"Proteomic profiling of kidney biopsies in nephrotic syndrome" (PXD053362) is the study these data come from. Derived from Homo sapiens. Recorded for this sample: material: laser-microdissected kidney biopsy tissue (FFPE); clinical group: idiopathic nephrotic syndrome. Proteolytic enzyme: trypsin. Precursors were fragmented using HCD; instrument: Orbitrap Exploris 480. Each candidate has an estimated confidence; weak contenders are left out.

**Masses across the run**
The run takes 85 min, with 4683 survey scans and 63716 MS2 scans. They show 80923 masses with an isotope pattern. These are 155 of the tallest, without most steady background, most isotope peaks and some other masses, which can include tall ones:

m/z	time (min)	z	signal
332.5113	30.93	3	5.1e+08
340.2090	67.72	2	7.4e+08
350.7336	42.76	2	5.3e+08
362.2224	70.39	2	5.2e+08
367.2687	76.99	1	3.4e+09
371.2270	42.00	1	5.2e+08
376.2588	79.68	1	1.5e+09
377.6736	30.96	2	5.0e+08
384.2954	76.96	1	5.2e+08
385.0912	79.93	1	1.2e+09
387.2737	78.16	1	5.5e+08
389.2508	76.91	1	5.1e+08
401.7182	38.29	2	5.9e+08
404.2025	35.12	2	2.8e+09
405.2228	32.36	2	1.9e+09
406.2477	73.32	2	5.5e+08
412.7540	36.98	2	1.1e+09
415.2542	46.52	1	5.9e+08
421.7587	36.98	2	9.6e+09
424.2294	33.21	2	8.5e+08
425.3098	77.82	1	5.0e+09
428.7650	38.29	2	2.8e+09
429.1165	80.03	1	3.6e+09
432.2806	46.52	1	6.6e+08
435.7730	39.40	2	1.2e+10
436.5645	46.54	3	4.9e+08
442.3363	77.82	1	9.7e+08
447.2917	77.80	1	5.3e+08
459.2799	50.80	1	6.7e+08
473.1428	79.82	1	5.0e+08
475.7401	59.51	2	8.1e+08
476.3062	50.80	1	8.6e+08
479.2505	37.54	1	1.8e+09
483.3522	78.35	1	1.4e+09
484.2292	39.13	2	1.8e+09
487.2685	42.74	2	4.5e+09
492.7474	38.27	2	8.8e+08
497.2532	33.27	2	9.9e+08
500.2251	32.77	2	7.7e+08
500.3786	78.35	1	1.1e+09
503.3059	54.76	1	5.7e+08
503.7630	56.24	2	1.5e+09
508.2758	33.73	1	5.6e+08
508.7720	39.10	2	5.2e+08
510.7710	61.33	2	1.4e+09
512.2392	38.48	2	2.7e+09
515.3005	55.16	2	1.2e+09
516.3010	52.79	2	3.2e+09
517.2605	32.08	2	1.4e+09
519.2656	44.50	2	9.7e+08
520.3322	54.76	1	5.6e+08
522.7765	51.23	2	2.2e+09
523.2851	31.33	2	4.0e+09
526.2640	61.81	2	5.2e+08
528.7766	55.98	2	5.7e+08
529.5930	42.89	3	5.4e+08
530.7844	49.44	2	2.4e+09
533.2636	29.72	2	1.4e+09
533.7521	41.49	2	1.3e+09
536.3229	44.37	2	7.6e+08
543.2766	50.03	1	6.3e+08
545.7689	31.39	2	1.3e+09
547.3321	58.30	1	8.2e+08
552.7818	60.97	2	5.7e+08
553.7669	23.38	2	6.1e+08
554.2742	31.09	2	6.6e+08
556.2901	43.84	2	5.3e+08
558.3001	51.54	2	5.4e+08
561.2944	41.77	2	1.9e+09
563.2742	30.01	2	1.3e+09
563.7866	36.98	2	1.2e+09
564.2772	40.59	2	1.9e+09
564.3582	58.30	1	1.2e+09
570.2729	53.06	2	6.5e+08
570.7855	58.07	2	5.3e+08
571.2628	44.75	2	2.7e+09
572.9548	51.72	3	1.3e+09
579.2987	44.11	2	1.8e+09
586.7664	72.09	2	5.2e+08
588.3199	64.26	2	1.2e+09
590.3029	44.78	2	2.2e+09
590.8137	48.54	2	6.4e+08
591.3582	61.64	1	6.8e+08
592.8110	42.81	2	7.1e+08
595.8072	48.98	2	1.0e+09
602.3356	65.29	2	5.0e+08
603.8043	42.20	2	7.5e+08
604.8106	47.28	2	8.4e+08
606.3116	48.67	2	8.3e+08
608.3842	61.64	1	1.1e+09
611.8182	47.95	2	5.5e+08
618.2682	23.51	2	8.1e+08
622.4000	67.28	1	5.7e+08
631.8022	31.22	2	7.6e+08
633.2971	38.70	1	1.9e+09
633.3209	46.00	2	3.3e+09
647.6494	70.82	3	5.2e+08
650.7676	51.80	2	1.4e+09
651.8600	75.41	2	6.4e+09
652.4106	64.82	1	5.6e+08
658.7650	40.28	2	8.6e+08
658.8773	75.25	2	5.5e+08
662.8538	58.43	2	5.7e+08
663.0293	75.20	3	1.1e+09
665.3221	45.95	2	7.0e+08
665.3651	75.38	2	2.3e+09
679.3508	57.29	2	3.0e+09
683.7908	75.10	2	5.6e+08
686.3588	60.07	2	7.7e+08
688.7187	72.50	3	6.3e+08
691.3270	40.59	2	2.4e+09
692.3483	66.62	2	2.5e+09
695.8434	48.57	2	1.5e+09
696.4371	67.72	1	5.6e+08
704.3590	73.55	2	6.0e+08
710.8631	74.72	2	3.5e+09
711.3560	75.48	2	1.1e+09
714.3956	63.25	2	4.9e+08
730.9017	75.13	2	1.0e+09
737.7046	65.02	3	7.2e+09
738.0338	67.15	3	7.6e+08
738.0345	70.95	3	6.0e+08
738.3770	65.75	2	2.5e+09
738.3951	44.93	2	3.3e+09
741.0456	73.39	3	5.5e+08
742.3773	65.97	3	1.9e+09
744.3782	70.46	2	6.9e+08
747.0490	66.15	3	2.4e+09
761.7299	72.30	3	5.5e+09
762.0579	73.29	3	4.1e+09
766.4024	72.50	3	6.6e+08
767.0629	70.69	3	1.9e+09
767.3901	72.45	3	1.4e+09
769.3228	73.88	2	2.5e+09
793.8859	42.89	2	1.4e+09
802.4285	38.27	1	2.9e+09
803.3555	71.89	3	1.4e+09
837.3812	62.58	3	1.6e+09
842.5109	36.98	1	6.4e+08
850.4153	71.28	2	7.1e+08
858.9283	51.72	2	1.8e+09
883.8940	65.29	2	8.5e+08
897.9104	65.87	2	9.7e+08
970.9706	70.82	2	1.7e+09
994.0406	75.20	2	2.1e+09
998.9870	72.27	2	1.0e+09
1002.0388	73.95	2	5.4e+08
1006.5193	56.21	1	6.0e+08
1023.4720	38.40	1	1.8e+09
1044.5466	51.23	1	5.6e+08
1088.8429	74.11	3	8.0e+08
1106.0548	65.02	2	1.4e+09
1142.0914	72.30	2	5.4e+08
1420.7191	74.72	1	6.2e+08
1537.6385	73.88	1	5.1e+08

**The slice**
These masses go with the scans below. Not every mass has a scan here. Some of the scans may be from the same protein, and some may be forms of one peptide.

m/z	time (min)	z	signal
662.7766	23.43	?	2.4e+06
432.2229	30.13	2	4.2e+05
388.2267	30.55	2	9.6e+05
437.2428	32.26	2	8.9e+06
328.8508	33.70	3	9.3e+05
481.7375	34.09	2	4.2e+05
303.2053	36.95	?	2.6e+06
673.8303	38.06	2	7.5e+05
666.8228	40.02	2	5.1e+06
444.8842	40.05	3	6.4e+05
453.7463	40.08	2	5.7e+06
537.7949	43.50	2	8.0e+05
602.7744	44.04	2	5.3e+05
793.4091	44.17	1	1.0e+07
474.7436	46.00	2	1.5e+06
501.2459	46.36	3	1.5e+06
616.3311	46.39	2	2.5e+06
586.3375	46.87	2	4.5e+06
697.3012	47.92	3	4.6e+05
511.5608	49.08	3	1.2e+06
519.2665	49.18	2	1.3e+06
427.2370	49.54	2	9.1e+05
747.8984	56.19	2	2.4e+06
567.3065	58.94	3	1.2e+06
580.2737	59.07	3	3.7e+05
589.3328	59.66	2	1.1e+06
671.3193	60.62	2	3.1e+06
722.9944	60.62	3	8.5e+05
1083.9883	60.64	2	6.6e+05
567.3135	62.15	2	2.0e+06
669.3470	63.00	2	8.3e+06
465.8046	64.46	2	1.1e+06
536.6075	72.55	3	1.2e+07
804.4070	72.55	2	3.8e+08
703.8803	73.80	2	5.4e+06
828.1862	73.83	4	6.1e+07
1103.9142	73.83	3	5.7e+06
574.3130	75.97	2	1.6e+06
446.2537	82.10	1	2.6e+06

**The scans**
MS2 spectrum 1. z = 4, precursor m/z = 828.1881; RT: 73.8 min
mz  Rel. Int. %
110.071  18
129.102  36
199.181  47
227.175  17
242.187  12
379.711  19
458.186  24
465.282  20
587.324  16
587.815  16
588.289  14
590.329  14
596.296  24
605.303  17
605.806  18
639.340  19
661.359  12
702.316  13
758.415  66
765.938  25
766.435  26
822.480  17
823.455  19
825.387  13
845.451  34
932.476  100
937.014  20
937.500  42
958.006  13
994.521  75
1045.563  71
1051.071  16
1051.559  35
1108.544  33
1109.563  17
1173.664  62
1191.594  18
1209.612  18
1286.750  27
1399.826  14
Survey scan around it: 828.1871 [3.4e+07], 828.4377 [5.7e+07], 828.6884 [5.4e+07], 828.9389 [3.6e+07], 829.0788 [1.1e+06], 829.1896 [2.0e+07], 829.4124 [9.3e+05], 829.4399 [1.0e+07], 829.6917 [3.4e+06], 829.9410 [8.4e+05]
Proposed sequence: IITHPNFNGNTLDNDIMLIKLSSPATLNSR (0.99)
Assignments:
110.071,H immonium
199.181,a2
227.175,b2
242.187,internal IK
379.711,y7 2+
458.186,internal LDND
465.282,b4
587.324,y11 2+
590.329,y5
596.296,b11-H2O 2+
605.303,b11 2+
605.806,b11 2+ iso1
661.359,y6
758.415,y7
765.938,y14 2+
766.435,y14 2+ iso1
822.480,y15 2+
823.455,b7
825.387,b15-NH3 2+
845.451,y8
932.476,y9
937.014,y17 2+
937.500,b8
994.521,b9
1045.563,y10
1051.071,y19 2+
1108.544,b10
1173.664,y11
1191.594,b11-H2O
1209.612,b11
1286.750,y12
1399.826,y13

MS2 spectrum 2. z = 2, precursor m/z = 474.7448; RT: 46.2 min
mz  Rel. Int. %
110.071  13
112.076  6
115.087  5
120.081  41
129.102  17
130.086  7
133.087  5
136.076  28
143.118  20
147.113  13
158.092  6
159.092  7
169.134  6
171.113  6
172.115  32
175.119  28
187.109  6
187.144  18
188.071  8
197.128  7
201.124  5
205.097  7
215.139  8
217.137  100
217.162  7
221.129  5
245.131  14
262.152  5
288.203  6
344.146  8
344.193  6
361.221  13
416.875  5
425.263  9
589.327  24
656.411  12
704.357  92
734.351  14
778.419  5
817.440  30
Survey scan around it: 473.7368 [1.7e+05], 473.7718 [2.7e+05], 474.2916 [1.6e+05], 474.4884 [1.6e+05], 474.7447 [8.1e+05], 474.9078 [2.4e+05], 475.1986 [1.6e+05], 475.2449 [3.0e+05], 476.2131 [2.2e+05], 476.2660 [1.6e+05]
Proposed sequence: MLDDIVSR (0.99)
Assignments:
158.092,y1-NH3
175.119,y1
187.109,internal VS
217.137,a2
245.131,b2
262.152,y2
344.146,internal LDD
344.193,y3-NH3
361.221,y3
589.327,y5
704.357,y6
817.440,y7

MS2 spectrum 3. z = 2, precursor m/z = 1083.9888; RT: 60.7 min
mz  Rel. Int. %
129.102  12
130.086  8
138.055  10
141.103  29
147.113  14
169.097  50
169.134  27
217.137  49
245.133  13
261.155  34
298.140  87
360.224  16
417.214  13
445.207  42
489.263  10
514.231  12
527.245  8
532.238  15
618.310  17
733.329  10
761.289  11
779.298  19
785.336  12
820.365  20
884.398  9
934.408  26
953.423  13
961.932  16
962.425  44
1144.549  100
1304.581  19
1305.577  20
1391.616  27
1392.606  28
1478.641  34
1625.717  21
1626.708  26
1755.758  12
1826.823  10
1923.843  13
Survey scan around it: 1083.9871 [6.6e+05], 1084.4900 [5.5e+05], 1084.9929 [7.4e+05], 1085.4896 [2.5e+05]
Proposed sequence: IMPAEFSSC(cam)PLNSDEEVNK (0.99)
Assignments:
129.102,y1-H2O
130.086,y1-NH3
141.103,internal PA-CO
147.113,y1
169.097,internal PA
217.137,a2
245.133,b2
261.155,y2
298.140,internal PAE
360.224,y3
445.207,internal PAEF
489.263,y4
527.245,internal PLNSD
532.238,internal PAEFS
618.310,y5
733.329,y6
820.365,y7
934.408,y8
953.423,y17-NH3 2+
961.932,y17 2+
1144.549,y10
1304.581,y11
1305.577,y11 iso1
1391.616,y12
1478.641,y13
1625.717,y14
1626.708,y14 iso1

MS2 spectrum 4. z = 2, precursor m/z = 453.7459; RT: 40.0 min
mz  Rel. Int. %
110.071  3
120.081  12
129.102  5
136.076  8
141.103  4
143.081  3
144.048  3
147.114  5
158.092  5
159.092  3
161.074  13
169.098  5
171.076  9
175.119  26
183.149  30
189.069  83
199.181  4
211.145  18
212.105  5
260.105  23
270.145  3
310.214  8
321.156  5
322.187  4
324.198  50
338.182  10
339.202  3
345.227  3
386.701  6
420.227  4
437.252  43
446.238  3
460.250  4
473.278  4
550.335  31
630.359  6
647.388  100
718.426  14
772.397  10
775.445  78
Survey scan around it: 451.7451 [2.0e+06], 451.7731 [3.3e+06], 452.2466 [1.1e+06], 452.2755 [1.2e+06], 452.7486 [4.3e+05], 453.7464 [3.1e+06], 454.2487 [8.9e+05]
Proposed sequence: MGAPIVYR (0.99)
Assignments:
136.076,Y immonium
141.103,internal AP-CO
158.092,y1-NH3
161.074,a2
169.098,internal AP
175.119,y1
183.149,internal PI-CO
189.069,b2
211.145,internal PI
260.105,b3
310.214,internal PIV
321.156,y2-NH3
324.198,y5 2+
338.182,y2
339.202,internal GAPI
420.227,y3-NH3
437.252,y3
473.278,internal PIVY
550.335,y4
630.359,y5-NH3
647.388,y5
718.426,y6
775.445,y7

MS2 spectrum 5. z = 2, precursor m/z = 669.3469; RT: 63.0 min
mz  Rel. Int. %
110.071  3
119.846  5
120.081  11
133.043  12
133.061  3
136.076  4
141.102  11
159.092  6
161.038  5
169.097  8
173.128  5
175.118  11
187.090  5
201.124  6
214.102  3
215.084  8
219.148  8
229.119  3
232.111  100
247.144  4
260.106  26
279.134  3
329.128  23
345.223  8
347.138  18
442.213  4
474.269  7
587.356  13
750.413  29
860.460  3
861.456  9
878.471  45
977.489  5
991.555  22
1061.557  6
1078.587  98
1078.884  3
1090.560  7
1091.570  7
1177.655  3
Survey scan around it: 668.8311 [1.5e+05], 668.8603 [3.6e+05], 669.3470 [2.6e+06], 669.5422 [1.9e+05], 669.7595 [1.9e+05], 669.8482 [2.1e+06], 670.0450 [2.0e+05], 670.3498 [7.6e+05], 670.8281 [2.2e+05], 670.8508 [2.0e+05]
Proposed sequence: C(cam)VSIQYLEAVR (0.99)
Assignments:
133.043,a1
136.076,Y immonium
173.128,internal SI-CO
175.118,y1
201.124,internal SI
232.111,a2
260.106,b2
329.128,b3-H2O
345.223,y3
347.138,b3
442.213,b4-H2O
474.269,y4
587.356,y5
750.413,y6
860.460,y7-H2O
878.471,y7
991.555,y8
1061.557,y9-NH3
1078.587,y9
1177.655,y10

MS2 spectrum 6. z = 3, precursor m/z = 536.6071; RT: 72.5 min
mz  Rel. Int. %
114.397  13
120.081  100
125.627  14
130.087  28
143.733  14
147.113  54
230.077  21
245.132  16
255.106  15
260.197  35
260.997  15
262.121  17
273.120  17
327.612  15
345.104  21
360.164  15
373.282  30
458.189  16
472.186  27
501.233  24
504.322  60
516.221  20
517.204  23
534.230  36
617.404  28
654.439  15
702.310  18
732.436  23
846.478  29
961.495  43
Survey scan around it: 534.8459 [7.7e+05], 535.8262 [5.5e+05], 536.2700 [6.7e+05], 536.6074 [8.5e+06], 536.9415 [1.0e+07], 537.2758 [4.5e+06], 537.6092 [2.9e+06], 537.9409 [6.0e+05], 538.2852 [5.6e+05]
Proposed sequence: FNGNTLDNDIMLIK (0.99)
Assignments:
120.081,F immonium
130.087,y1-NH3
147.113,y1
230.077,internal DN
245.132,internal IM
260.197,y2
262.121,b2
273.120,internal GNT
345.104,internal DND
373.282,y3
458.189,internal LDND
504.322,y4
516.221,b5-H2O
517.204,b5-NH3
534.230,b5
617.404,y5
732.436,y6
846.478,y7
961.495,y8

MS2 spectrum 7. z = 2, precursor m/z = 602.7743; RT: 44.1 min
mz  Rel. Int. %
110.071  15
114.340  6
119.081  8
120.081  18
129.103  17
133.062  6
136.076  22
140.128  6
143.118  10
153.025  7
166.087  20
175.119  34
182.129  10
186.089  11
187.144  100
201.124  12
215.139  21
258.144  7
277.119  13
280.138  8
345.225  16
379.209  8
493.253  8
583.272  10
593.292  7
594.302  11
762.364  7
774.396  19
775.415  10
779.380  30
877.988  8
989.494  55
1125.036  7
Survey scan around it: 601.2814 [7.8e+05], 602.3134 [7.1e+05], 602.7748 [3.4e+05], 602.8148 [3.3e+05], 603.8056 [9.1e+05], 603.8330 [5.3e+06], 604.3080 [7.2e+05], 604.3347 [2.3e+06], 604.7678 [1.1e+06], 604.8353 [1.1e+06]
Proposed sequence: HAAVNTGQMEF (0.99)
Assignments:
110.071,H immonium
120.081,F immonium
166.087,y1
277.119,y2-H2O
280.138,b3
379.209,b4
493.253,b5
594.302,b6
762.364,b8-NH3
779.380,b8

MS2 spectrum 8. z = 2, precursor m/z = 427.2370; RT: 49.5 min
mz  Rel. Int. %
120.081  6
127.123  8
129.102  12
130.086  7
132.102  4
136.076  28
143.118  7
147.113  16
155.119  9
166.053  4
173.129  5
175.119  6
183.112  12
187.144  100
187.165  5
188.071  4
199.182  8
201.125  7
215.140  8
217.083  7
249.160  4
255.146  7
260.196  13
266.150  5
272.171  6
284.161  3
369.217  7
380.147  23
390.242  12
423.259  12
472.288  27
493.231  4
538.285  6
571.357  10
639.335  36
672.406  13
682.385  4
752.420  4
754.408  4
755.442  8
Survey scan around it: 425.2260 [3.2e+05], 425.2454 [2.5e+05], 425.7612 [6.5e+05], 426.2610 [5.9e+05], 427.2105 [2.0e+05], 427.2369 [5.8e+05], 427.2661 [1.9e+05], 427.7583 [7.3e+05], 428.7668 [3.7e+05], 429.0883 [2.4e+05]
Proposed sequence: TLTDYLK (0.99)
Assignments:
129.102,y1-H2O
130.086,y1-NH3
136.076,Y immonium
147.113,y1
187.144,a2
215.140,b2
217.083,internal TD
260.196,y2
380.147,internal TDY
423.259,y3
493.231,internal LTDY
538.285,y4
639.335,y5
752.420,y6

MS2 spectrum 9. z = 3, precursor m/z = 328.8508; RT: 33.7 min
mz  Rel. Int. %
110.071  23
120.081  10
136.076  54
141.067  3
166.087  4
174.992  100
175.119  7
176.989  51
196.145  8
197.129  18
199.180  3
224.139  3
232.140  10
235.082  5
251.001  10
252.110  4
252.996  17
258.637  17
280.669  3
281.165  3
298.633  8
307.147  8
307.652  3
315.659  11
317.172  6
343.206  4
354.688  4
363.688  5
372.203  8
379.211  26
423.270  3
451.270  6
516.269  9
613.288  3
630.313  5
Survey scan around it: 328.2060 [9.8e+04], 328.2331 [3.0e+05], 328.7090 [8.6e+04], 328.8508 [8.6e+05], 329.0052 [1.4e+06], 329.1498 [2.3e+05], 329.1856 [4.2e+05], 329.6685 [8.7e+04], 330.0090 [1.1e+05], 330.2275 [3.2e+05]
Proposed sequence: QLLNHFGR (0.99)
Assignments:
110.071,H immonium
120.081,F immonium
175.119,y1
224.139,b2-H2O
232.140,y2
258.637,y4 2+
307.147,y5-NH3 2+
315.659,y5 2+
363.688,y6-NH3 2+
372.203,y6 2+
379.211,y3
451.270,b4-H2O
516.269,y4
613.288,y5-NH3
630.313,y5

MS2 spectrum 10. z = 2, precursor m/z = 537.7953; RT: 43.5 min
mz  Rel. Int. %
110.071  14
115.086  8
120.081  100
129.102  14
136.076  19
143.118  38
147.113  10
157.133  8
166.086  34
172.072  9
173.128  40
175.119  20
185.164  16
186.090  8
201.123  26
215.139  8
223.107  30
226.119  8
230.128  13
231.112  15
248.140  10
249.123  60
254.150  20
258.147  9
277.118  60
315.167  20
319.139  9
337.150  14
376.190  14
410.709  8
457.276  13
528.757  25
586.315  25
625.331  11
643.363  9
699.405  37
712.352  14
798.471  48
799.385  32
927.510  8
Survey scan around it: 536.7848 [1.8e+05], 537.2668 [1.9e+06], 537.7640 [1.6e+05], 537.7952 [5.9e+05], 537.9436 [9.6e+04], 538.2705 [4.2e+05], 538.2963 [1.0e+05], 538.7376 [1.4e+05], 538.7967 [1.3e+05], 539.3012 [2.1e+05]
Proposed sequence: FEVIEK(me)PQA (0.90)
Assignments:
120.081,F immonium
226.119,internal PQ
249.123,a2
277.118,b2
315.167,y3
376.190,b3
457.276,y4
586.315,y5
699.405,y6
798.471,y7
927.510,y8

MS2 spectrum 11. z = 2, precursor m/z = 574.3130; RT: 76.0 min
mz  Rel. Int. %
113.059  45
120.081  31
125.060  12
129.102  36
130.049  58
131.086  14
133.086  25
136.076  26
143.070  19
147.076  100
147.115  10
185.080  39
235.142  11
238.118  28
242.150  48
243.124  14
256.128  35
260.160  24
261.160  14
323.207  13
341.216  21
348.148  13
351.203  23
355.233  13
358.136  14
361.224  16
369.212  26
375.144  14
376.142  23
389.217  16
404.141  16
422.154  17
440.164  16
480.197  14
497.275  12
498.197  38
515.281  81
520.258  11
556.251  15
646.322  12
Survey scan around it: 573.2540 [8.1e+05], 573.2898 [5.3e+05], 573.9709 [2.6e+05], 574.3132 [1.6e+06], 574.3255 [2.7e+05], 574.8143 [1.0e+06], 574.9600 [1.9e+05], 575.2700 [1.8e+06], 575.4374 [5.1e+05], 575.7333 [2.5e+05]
Proposed sequence: AGLIFMPGTIQ (0.99)
Assignments:
120.081,F immonium
130.049,y1-NH3
147.076,y1
238.118,internal PGT-H2O
242.150,b3
256.128,internal PGT
260.160,y2
355.233,b4
369.212,internal PGTI
497.275,y5-H2O
515.281,y5
646.322,y6

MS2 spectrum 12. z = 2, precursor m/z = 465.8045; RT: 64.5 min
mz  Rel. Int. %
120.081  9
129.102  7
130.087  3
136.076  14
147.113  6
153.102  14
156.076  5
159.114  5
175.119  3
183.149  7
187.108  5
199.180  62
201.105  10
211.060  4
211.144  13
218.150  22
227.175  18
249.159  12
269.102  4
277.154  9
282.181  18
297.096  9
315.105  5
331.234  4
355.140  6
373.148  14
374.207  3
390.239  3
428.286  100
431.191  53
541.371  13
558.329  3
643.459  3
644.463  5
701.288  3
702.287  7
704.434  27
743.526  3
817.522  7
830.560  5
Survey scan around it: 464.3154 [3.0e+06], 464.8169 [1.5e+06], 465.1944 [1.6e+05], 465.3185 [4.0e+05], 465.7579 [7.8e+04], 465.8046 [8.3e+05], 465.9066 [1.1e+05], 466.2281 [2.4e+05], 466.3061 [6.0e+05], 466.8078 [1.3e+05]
Proposed sequence: LLYIPLAK (0.99)
Assignments:
129.102,y1-H2O
130.087,y1-NH3
136.076,Y immonium
147.113,y1
183.149,internal IP-CO
199.180,a2
211.144,internal IP
218.150,y2
227.175,b2
249.159,internal LY-CO
277.154,internal LY
282.181,internal PLA
331.234,y3
374.207,internal YIP
390.239,b3
428.286,y4
541.371,y5
704.434,y6
817.522,y7

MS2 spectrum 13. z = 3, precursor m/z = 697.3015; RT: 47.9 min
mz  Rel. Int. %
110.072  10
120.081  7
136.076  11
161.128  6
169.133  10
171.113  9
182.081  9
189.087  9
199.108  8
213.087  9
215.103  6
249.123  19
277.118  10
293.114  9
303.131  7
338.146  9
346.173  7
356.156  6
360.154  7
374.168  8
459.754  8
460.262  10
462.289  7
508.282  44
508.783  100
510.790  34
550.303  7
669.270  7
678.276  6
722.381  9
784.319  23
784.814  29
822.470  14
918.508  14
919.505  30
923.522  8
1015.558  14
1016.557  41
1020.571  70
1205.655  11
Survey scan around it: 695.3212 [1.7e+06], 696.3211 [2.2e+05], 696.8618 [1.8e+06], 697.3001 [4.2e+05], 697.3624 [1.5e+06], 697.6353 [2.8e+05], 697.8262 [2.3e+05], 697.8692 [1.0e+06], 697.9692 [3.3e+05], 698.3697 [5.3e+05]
Proposed sequence: HGEGGHYHYDTTPDIVEY (0.60) / something unlisted (0.40)
Assignments:
110.072,H immonium
136.076,Y immonium
182.081,y1
293.114,y2-H2O
669.270,b12-H2O 2+
678.276,b12 2+
784.319,b14 2+
784.814,b14 2+ iso1

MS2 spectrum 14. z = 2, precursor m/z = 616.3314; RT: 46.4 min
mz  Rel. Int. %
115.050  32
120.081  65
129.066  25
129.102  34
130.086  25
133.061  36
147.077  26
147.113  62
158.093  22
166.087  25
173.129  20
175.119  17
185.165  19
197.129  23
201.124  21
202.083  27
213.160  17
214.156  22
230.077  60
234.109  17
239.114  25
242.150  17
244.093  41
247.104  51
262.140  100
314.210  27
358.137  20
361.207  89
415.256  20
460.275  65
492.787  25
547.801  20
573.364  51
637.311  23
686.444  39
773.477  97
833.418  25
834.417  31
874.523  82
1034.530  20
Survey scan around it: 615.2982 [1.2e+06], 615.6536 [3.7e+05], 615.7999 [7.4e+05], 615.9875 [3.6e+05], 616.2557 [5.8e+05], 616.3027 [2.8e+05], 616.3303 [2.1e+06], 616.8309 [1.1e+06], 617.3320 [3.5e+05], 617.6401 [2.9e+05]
Proposed sequence: GGDQTSLLVVDK (0.99)
Assignments:
115.050,b2
129.102,y1-H2O
130.086,y1-NH3
147.113,y1
173.129,internal SL-CO
185.165,internal LV-CO
201.124,internal SL
202.083,a3
213.160,internal LV
230.077,b3
244.093,internal DQ
262.140,y2
314.210,internal SLL
358.137,b4
361.207,y3
415.256,internal TSLL
460.275,y4
492.787,y9-H2O 2+
573.364,y5
686.444,y6
773.477,y7
874.523,y8

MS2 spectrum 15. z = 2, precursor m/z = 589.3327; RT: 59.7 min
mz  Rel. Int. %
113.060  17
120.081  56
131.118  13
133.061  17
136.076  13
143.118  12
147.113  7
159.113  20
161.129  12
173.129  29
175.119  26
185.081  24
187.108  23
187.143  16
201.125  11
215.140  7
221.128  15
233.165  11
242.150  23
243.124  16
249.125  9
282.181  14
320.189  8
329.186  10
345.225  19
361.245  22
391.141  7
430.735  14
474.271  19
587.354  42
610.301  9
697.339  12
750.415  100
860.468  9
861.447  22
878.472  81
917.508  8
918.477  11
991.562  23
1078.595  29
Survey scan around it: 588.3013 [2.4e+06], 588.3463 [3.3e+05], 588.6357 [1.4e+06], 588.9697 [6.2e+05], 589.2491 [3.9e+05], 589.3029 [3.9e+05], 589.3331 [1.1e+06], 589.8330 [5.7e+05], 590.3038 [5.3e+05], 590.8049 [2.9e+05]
Against scan 5, the neutral mass is about 160.03 Da lighter. Recurring here: that scan's y1, y3, y4, y5, y6, y7, y8 and y9. Shifted by that mass: scan 5's b3 to 187.108 (b2 here).
Proposed sequence: VSIQYLEAVR (0.99)
Assignments:
136.076,Y immonium
159.113,a2
173.129,internal SI-CO
175.119,y1
187.108,b2
201.125,internal SI
242.150,internal IQ
282.181,b3-H2O
345.225,y3
430.735,y7-H2O 2+
474.271,y4
587.354,y5
750.415,y6
860.468,y7-H2O
861.447,y7-NH3
878.472,y7
991.562,y8
1078.595,y9

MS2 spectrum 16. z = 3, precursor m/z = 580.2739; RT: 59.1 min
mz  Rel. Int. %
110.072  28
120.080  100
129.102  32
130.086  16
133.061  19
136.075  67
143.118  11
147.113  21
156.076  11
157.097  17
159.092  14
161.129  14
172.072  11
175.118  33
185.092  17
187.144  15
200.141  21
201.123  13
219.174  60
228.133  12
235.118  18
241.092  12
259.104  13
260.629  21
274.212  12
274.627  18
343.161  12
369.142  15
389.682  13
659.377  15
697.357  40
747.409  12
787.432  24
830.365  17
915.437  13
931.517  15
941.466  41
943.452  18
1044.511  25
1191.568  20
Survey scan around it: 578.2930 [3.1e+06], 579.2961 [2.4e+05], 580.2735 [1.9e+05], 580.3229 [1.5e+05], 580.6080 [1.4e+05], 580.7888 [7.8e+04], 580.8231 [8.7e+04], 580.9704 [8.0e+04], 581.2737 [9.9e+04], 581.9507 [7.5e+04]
Proposed sequence: PSEPHFTLDGNSFYK (0.90)
Assignments:
110.072,H immonium
120.080,F immonium
129.102,y1-H2O
130.086,y1-NH3
136.075,Y immonium
147.113,y1
157.097,a2
172.072,internal GN
185.092,b2
235.118,internal PH
241.092,internal GNS-H2O
259.104,internal GNS
274.627,b5 2+
389.682,b7-H2O 2+
830.365,y7
943.452,y8
1044.511,y9
1191.568,y10

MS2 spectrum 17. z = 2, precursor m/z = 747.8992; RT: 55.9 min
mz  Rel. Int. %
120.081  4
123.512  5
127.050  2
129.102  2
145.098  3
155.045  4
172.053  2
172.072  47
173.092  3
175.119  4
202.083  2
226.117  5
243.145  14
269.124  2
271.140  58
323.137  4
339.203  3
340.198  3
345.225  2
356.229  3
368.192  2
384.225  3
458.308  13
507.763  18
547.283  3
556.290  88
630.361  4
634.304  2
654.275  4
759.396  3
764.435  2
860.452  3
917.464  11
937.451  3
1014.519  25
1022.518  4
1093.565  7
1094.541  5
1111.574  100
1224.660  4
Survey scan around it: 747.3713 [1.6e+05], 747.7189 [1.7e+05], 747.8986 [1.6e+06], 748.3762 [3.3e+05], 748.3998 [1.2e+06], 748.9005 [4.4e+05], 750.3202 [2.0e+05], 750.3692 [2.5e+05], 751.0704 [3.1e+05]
Proposed sequence: GNVLPPGTEGDIGIR (0.99)
Assignments:
155.045,b2-NH3
172.072,b2
175.119,y1
243.145,a3
271.140,b3
345.225,y3
356.229,a4
384.225,b4
458.308,y4
507.763,y10 2+
547.283,y11-H2O 2+
556.290,y11 2+
630.361,y6
759.396,y7
860.452,y8
917.464,y9
1014.519,y10
1093.565,y11-H2O
1094.541,y11-NH3
1111.574,y11
1224.660,y12

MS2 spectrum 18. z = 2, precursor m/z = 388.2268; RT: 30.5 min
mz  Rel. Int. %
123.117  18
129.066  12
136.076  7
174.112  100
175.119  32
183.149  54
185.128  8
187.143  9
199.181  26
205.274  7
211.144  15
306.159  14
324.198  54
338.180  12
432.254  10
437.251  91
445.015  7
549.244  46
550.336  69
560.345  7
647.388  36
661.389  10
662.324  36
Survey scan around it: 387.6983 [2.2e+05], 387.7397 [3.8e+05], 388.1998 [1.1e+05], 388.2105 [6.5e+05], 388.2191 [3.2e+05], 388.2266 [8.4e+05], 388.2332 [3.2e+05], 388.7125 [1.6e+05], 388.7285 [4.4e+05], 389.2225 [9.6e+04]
Compared with scan 4, this peptide measures about 131.04 Da lighter. Recurring here: scan 4's y1, y2, y3, y4, y5 and y5 2+. Shifted by that mass: scan 4's b3 to 129.066 (b2 here).
Proposed sequence: GAPIVYR (0.99)
Assignments:
129.066,b2
136.076,Y immonium
175.119,y1
183.149,internal PI-CO
211.144,internal PI
324.198,y5 2+
338.180,y2
437.251,y3
550.336,y4
647.388,y5

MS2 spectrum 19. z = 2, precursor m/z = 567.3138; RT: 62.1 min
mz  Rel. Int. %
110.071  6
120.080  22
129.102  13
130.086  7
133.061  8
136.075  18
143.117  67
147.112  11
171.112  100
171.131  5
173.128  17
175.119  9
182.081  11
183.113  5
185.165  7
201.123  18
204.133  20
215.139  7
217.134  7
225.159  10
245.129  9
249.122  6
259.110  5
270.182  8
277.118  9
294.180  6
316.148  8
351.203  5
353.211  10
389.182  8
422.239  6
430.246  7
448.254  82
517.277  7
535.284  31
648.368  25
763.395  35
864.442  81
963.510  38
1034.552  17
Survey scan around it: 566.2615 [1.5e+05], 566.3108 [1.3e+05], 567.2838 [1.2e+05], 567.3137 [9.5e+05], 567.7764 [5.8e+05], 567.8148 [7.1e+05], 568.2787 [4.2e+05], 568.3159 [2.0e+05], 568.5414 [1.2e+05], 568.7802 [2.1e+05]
Proposed sequence: VAVTDLSPFGK (0.99)
Assignments:
120.080,F immonium
129.102,y1-H2O
130.086,y1-NH3
143.117,a2
147.112,y1
171.112,b2
173.128,internal VT-CO
183.113,internal VT-H2O
201.123,internal VT
204.133,y2
217.134,internal PF-CO
245.129,internal PF
270.182,b3
316.148,internal VTD
351.203,y3
389.182,internal SPFG
430.246,y4-H2O
448.254,y4
517.277,y5-H2O
535.284,y5
648.368,y6
763.395,y7
864.442,y8
963.510,y9
1034.552,y10

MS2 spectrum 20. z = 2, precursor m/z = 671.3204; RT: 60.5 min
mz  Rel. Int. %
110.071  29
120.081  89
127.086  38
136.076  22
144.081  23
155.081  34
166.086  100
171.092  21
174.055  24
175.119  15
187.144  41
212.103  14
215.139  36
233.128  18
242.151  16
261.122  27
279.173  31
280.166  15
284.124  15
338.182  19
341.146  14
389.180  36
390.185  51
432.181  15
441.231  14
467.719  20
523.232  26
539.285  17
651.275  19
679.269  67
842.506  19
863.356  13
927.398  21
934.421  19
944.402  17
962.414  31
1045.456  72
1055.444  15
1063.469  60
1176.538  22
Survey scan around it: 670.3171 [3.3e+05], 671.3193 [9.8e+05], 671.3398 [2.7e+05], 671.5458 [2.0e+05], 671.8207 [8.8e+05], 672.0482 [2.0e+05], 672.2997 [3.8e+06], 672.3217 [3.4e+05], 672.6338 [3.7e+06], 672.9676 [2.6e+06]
Proposed sequence: GPEEEHPSVTLF (0.99)
Assignments:
110.071,H immonium
120.081,F immonium
127.086,a2
155.081,b2
166.086,y1
187.144,internal TL-CO
215.139,internal TL
279.173,y2
284.124,b3
432.181,b8 2+
523.232,b10-H2O 2+
651.275,a6
679.269,b6
863.356,b8
934.421,a9
944.402,b9-H2O
962.414,b9
1045.456,b10-H2O
1063.469,b10
1176.538,b11

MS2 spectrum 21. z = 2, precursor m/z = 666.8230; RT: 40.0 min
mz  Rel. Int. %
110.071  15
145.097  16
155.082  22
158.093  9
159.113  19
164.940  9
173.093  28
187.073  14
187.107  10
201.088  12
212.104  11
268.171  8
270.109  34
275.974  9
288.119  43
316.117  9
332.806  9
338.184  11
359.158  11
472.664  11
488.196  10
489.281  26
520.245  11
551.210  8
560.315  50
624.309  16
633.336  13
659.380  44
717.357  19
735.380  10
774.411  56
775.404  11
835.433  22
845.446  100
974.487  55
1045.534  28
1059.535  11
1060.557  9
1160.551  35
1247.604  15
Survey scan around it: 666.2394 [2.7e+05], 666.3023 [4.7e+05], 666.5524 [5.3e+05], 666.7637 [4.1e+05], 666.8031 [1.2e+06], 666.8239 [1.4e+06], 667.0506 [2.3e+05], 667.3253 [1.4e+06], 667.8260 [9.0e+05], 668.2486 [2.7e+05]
Proposed sequence: ATDAEADVASLNR (0.99)
Assignments:
145.097,a2
155.082,b2-H2O
158.093,y1-NH3
173.093,b2
187.073,internal DA
201.088,internal AE
270.109,b3-H2O
288.119,b3
359.158,b4
488.196,b5
489.281,y4
560.315,y5
659.380,y6
774.411,y7
845.446,y8
974.487,y9
1045.534,y10
1160.551,y11

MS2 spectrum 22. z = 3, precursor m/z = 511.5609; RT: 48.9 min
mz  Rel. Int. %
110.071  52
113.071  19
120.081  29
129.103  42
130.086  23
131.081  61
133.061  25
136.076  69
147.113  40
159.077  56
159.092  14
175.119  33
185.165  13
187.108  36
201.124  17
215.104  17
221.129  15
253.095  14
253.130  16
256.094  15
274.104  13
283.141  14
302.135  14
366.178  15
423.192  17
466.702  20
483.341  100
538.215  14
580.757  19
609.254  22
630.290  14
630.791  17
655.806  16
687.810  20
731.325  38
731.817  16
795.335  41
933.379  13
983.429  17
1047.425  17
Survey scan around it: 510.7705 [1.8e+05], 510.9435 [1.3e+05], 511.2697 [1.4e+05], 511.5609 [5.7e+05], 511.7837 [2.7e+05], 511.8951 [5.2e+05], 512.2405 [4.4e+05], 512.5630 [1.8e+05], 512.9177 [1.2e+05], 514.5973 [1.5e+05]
Proposed sequence: ASDVLDHWADM(ox)EK (0.99)
Assignments:
110.071,H immonium
129.103,y1-H2O
130.086,y1-NH3
131.081,a2
147.113,y1
159.077,b2
159.092,W immonium
187.108,internal DV-CO
215.104,internal DV
253.095,internal DH
256.094,b3-H2O
274.104,b3
302.135,internal SDV
366.178,internal LDH
423.192,y3
466.702,y7 2+
538.215,y4
580.757,y9 2+
609.254,y5
630.290,y10 2+
630.791,y10 2+ iso1
655.806,y11-CH4SO 2+
687.810,y11 2+
731.325,y12 2+
795.335,y6
983.429,y8-CH4SO
1047.425,y8

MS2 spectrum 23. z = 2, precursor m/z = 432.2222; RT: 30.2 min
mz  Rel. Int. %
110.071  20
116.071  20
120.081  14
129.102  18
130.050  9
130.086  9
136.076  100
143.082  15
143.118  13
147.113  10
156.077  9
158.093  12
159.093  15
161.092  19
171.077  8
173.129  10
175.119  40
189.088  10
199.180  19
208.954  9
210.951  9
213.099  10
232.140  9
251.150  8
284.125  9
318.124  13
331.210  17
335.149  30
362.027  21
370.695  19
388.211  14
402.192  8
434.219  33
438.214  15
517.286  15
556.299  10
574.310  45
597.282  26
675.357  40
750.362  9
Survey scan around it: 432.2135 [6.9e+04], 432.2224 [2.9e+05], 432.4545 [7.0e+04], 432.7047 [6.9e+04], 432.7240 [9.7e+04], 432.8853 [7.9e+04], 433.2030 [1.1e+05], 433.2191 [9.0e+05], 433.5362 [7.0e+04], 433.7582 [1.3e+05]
Proposed sequence: STTGWVGR (0.99)
Assignments:
158.093,y1-NH3
159.093,W immonium
161.092,a2
171.077,b2-H2O
175.119,y1
189.088,b2
232.140,y2
331.210,y3
517.286,y4
574.310,y5
675.357,y6

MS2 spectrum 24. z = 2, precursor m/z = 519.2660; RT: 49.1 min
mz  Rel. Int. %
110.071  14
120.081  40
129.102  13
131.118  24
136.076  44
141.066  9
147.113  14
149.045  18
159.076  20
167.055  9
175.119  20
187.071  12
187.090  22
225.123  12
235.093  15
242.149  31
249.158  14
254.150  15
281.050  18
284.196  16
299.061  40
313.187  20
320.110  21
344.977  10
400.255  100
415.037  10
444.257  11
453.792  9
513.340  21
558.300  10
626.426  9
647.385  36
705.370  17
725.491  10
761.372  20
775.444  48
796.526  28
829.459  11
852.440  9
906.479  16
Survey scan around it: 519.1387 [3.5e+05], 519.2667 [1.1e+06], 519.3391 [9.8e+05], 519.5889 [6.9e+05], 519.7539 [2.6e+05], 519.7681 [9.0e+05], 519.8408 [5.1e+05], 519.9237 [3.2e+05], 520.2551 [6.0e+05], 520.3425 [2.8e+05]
Relative to scan 4, the neutral mass is about 131.04 Da heavier. The peaks in common include that scan's y1, y5 and y7. Shifted by that mass: scan 4's b2 to 320.110 (b3 here).
Proposed sequence: MMGAPIVYR (0.99)
Assignments:
136.076,Y immonium
175.119,y1
235.093,a2
320.110,b3
647.385,y5
775.444,y7
906.479,y8

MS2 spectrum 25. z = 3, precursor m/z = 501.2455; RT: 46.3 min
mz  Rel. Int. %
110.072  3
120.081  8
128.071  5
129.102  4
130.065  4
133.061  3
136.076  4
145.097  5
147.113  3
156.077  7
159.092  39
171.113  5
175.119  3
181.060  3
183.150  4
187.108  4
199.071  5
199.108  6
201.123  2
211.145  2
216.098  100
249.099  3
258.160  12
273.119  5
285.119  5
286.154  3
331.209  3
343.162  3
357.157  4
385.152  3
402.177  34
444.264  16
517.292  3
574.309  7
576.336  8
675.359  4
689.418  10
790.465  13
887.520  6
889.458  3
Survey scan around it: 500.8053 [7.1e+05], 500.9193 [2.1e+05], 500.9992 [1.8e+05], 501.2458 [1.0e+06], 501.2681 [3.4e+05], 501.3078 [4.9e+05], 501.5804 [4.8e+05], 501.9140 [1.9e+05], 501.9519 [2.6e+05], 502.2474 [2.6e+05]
Against scan 23, this peptide measures about 638.28 Da heavier. Recurring here: scan 23's y1, y3, y4, y5 and y6.
Proposed sequence: QHIEMSTTGWVGR (0.90)
Assignments:
110.072,H immonium
159.092,W immonium
175.119,y1
249.099,b2-NH3
331.209,y3
517.292,y4
574.309,y5
675.359,y6
Likely also present: IPTISTQLK (2+, m/z 500.81): y1 147.113, b2 211.145, y5 576.336, y6 689.418, y7 790.465, y8 887.520

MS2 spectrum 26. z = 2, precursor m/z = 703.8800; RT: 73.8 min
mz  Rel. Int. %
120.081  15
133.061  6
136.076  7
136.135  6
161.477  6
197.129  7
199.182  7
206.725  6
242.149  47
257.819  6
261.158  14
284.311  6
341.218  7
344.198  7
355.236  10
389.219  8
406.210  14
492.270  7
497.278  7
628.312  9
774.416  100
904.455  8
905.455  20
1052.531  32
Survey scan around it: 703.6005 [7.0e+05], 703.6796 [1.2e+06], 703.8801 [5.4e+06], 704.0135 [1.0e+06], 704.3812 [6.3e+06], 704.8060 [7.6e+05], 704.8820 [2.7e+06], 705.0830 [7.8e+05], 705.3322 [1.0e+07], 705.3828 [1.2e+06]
Compared with scan 11, this peptide measures about 259.13 Da heavier. Shared peaks include that scan's b3 and b4. Moved by the same mass: scan 11's y1 to 406.210 (y3 here), y5 to 774.416 (y7 here), y6 to 905.455 (y8 here).
Proposed sequence: AGLIFMPGTIQMK (0.90)
Assignments:
120.081,F immonium
242.149,b3
261.158,internal IF
355.236,b4
406.210,y3
628.312,internal PGTIQM
774.416,y7
905.455,y8
1052.531,y9

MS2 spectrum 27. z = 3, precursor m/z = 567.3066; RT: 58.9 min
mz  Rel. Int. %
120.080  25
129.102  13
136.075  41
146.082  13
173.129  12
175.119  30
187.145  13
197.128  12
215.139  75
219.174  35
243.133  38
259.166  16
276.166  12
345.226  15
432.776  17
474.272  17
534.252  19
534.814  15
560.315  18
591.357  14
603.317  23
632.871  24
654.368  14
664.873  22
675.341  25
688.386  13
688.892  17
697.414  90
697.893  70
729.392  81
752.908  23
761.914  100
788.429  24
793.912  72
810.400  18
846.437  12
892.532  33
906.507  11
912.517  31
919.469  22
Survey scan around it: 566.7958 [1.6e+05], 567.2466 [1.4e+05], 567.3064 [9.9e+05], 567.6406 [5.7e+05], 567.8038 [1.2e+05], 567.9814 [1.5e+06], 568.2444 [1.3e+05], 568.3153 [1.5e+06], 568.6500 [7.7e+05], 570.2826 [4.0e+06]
Proposed sequence: LEEM(ox)LRPLVEEGLR (0.99)
Assignments:
175.119,y1
215.139,a2
243.133,b2
345.226,y3
474.272,y4
534.814,y9 2+
591.357,y10 2+
603.317,y5
632.871,y11-CH4SO 2+
664.873,y11 2+
729.392,y12 2+
761.914,y13-CH4SO 2+
793.912,y13 2+
912.517,y8

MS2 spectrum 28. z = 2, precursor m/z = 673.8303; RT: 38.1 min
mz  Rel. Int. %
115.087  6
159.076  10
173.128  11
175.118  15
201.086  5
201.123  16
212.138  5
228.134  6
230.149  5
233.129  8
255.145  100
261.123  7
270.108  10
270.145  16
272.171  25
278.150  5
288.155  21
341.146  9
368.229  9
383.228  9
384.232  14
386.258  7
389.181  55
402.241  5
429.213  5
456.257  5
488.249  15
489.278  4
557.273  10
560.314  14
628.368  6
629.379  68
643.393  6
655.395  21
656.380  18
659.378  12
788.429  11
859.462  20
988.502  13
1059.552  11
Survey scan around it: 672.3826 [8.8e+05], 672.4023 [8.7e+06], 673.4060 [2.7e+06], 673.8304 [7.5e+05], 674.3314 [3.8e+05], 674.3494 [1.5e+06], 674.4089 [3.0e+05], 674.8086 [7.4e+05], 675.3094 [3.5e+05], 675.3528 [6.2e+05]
Proposed sequence: no reliable match

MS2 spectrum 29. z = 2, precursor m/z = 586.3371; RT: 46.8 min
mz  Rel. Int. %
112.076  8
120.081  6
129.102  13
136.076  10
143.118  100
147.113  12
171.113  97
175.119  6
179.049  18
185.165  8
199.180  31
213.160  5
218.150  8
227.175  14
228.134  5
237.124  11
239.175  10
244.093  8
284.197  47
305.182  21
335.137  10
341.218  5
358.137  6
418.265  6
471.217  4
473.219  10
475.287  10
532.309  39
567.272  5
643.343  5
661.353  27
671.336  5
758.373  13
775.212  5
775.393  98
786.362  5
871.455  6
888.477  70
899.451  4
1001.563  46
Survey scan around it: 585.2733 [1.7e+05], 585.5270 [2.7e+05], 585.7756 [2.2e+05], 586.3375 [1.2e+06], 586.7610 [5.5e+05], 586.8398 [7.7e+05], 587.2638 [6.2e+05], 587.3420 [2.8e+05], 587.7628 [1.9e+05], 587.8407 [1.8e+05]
Proposed sequence: AVLLNEGGLSAK (0.99)
Assignments:
129.102,y1-H2O
143.118,a2
147.113,y1
171.113,b2
185.165,internal VL-CO
199.180,internal LL-CO
213.160,internal VL
218.150,y2
227.175,internal LL
228.134,internal LN
244.093,internal NE
284.197,b3
305.182,y3
341.218,internal LLN
358.137,internal NEGG
418.265,y4
475.287,y5
532.309,y6
643.343,y7-H2O
661.353,y7
758.373,y8-NH3
775.393,y8
871.455,y9-NH3
888.477,y9
1001.563,y10

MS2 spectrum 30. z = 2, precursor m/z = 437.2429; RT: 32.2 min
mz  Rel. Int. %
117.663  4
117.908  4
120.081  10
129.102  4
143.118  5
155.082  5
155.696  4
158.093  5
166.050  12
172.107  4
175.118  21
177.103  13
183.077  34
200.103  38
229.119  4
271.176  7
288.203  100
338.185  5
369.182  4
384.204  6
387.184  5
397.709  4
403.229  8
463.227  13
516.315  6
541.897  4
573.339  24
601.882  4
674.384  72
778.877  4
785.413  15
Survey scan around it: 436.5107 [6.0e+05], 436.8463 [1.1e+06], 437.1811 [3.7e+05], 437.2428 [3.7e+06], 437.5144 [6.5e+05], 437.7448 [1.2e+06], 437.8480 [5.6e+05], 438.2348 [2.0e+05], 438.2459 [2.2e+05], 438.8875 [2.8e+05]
Proposed sequence: AQTGLDIR (0.99)
Assignments:
158.093,y1-NH3
172.107,a2
175.118,y1
183.077,b2-NH3
200.103,b2
229.119,internal LD
271.176,y2-NH3
288.203,y2
387.184,internal TGLD
403.229,y3
516.315,y4
573.339,y5
674.384,y6
785.413,y7-NH3

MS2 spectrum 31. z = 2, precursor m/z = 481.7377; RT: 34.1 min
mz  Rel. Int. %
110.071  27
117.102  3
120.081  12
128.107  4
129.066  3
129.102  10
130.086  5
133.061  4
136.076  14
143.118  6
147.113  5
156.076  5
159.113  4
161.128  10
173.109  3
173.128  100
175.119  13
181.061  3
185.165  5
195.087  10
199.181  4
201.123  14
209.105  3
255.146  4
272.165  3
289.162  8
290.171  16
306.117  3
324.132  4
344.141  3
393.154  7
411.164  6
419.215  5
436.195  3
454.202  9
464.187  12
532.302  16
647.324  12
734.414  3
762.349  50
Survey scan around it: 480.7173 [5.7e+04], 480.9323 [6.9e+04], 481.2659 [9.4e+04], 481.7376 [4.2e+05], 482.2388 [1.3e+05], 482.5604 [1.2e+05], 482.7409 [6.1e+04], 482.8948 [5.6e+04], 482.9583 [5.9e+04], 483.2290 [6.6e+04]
Proposed sequence: SIDDLEE(me)K (0.90)
Assignments:
129.102,y1-H2O
130.086,y1-NH3
147.113,y1
173.128,a2
201.123,b2
272.165,y2-H2O
290.171,y2
419.215,y3
532.302,y4
647.324,y5
762.349,y6

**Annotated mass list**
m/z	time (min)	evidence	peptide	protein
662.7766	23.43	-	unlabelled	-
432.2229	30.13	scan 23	STTGWVGR	DPP4
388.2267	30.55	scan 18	GAPIVYR	ACSM2B (or a close relative)
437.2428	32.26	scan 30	AQTGLDIR	ACSM2B (or a close relative)
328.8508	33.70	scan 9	QLLNHFGR	ALOX12B
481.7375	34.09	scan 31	SIDDLEE(me)K	TPM1 (or a close relative)
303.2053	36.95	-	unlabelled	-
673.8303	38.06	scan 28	unlabelled	-
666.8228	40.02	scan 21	ATDAEADVASLNR	TPM1 (or a close relative)
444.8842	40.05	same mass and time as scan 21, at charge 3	ATDAEADVASLNR	TPM1 (or a close relative)
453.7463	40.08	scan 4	MGAPIVYR	ACSM2B (or a close relative)
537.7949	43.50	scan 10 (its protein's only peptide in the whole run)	FEVIEK(me)PQA	ATP5PF (rests on one peptide)
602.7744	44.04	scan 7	HAAVNTGQMEF	ALOX12B
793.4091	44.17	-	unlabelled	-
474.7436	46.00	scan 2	MLDDIVSR	KHSRP
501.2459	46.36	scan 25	QHIEMSTTGWVGR	DPP4
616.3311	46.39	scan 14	GGDQTSLLVVDK	PDZK1 (or a close relative)
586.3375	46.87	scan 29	AVLLNEGGLSAK	ALOX12B
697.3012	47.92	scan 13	HGEGGHYHYDTTPDIVEY (uncertain)	C11orf54, if the peptide is right
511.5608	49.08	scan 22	ASDVLDHWADM(ox)EK	ACSM2B (or a close relative)
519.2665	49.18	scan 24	MMGAPIVYR	ACSM2B (or a close relative)
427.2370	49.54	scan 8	TLTDYLK	DPP4
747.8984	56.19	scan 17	GNVLPPGTEGDIGIR	ACSM2B (or a close relative)
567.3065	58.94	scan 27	LEEM(ox)LRPLVEEGLR	ALAD
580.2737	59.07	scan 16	PSEPHFTLDGNSFYK	DPP4
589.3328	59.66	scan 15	VSIQYLEAVR	ACY1
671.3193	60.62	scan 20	GPEEEHPSVTLF	ACY1
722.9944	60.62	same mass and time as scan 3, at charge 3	IMPAEFSSC(cam)PLNSDEEVNK	C11orf54
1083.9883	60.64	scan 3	IMPAEFSSC(cam)PLNSDEEVNK	C11orf54
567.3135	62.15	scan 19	VAVTDLSPFGK	DMGDH
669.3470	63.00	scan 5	C(cam)VSIQYLEAVR	ACY1
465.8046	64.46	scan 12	LLYIPLAK	SDR9C7
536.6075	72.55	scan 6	FNGNTLDNDIMLIK	Trypsin (P00761) of Sus scrofa, a contaminant
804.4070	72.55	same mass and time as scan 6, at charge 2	FNGNTLDNDIMLIK	Trypsin (P00761) of Sus scrofa, a contaminant
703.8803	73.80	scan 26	AGLIFMPGTIQMK	ACSM2B (or a close relative)
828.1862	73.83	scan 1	IITHPNFNGNTLDNDIMLIKLSSPATLNSR	Trypsin (P00761) of Sus scrofa, a contaminant
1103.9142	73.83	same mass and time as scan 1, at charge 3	IITHPNFNGNTLDNDIMLIKLSSPATLNSR	Trypsin (P00761) of Sus scrofa, a contaminant
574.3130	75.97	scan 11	AGLIFMPGTIQ	ACSM2B (or a close relative)
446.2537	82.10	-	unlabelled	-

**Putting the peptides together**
- Scans 1 and 6: 2 peptides of Trypsin (P00761, Sus scrofa), a common contaminant. These scans cover residues 78-107 of its 231 residues.
- Scans 4, 11, 17, 18, 22, 24, 26 and 30: 8 peptides of Acyl-coenzyme A synthetase ACSM2B, mitochondrial (ACSM2B, Q68CK6). These scans cover residues 47-59, 129-141, 308-316, 351-358 and 399-413 of its 577 residues. Each could also come from a close relative.
- Scans 5, 15 and 20: 3 peptides of Aminoacylase-1 (ACY1, Q03154). These scans cover residues 5-16 and 116-126 of its 408 residues.
- Scans 7, 9 and 29: 3 peptides of Arachidonate 12-lipoxygenase, 12R-type (ALOX12B, O75342). These scans cover residues 36-43, 443-454 and 578-588 of its 701 residues.
- Scans 8, 16, 23 and 25: 4 peptides of Dipeptidyl peptidase 4 (DPP4, P27487). These scans cover residues 44-50, 344-356 and 359-373 of its 766 residues.
- Scans 21 and 31: 2 peptides of Isoform 3 of Tropomyosin alpha-1 chain (TPM1, P09493-3). These scans cover residues 78-90 and 252-259 of its 284 residues. Each could also come from a close relative.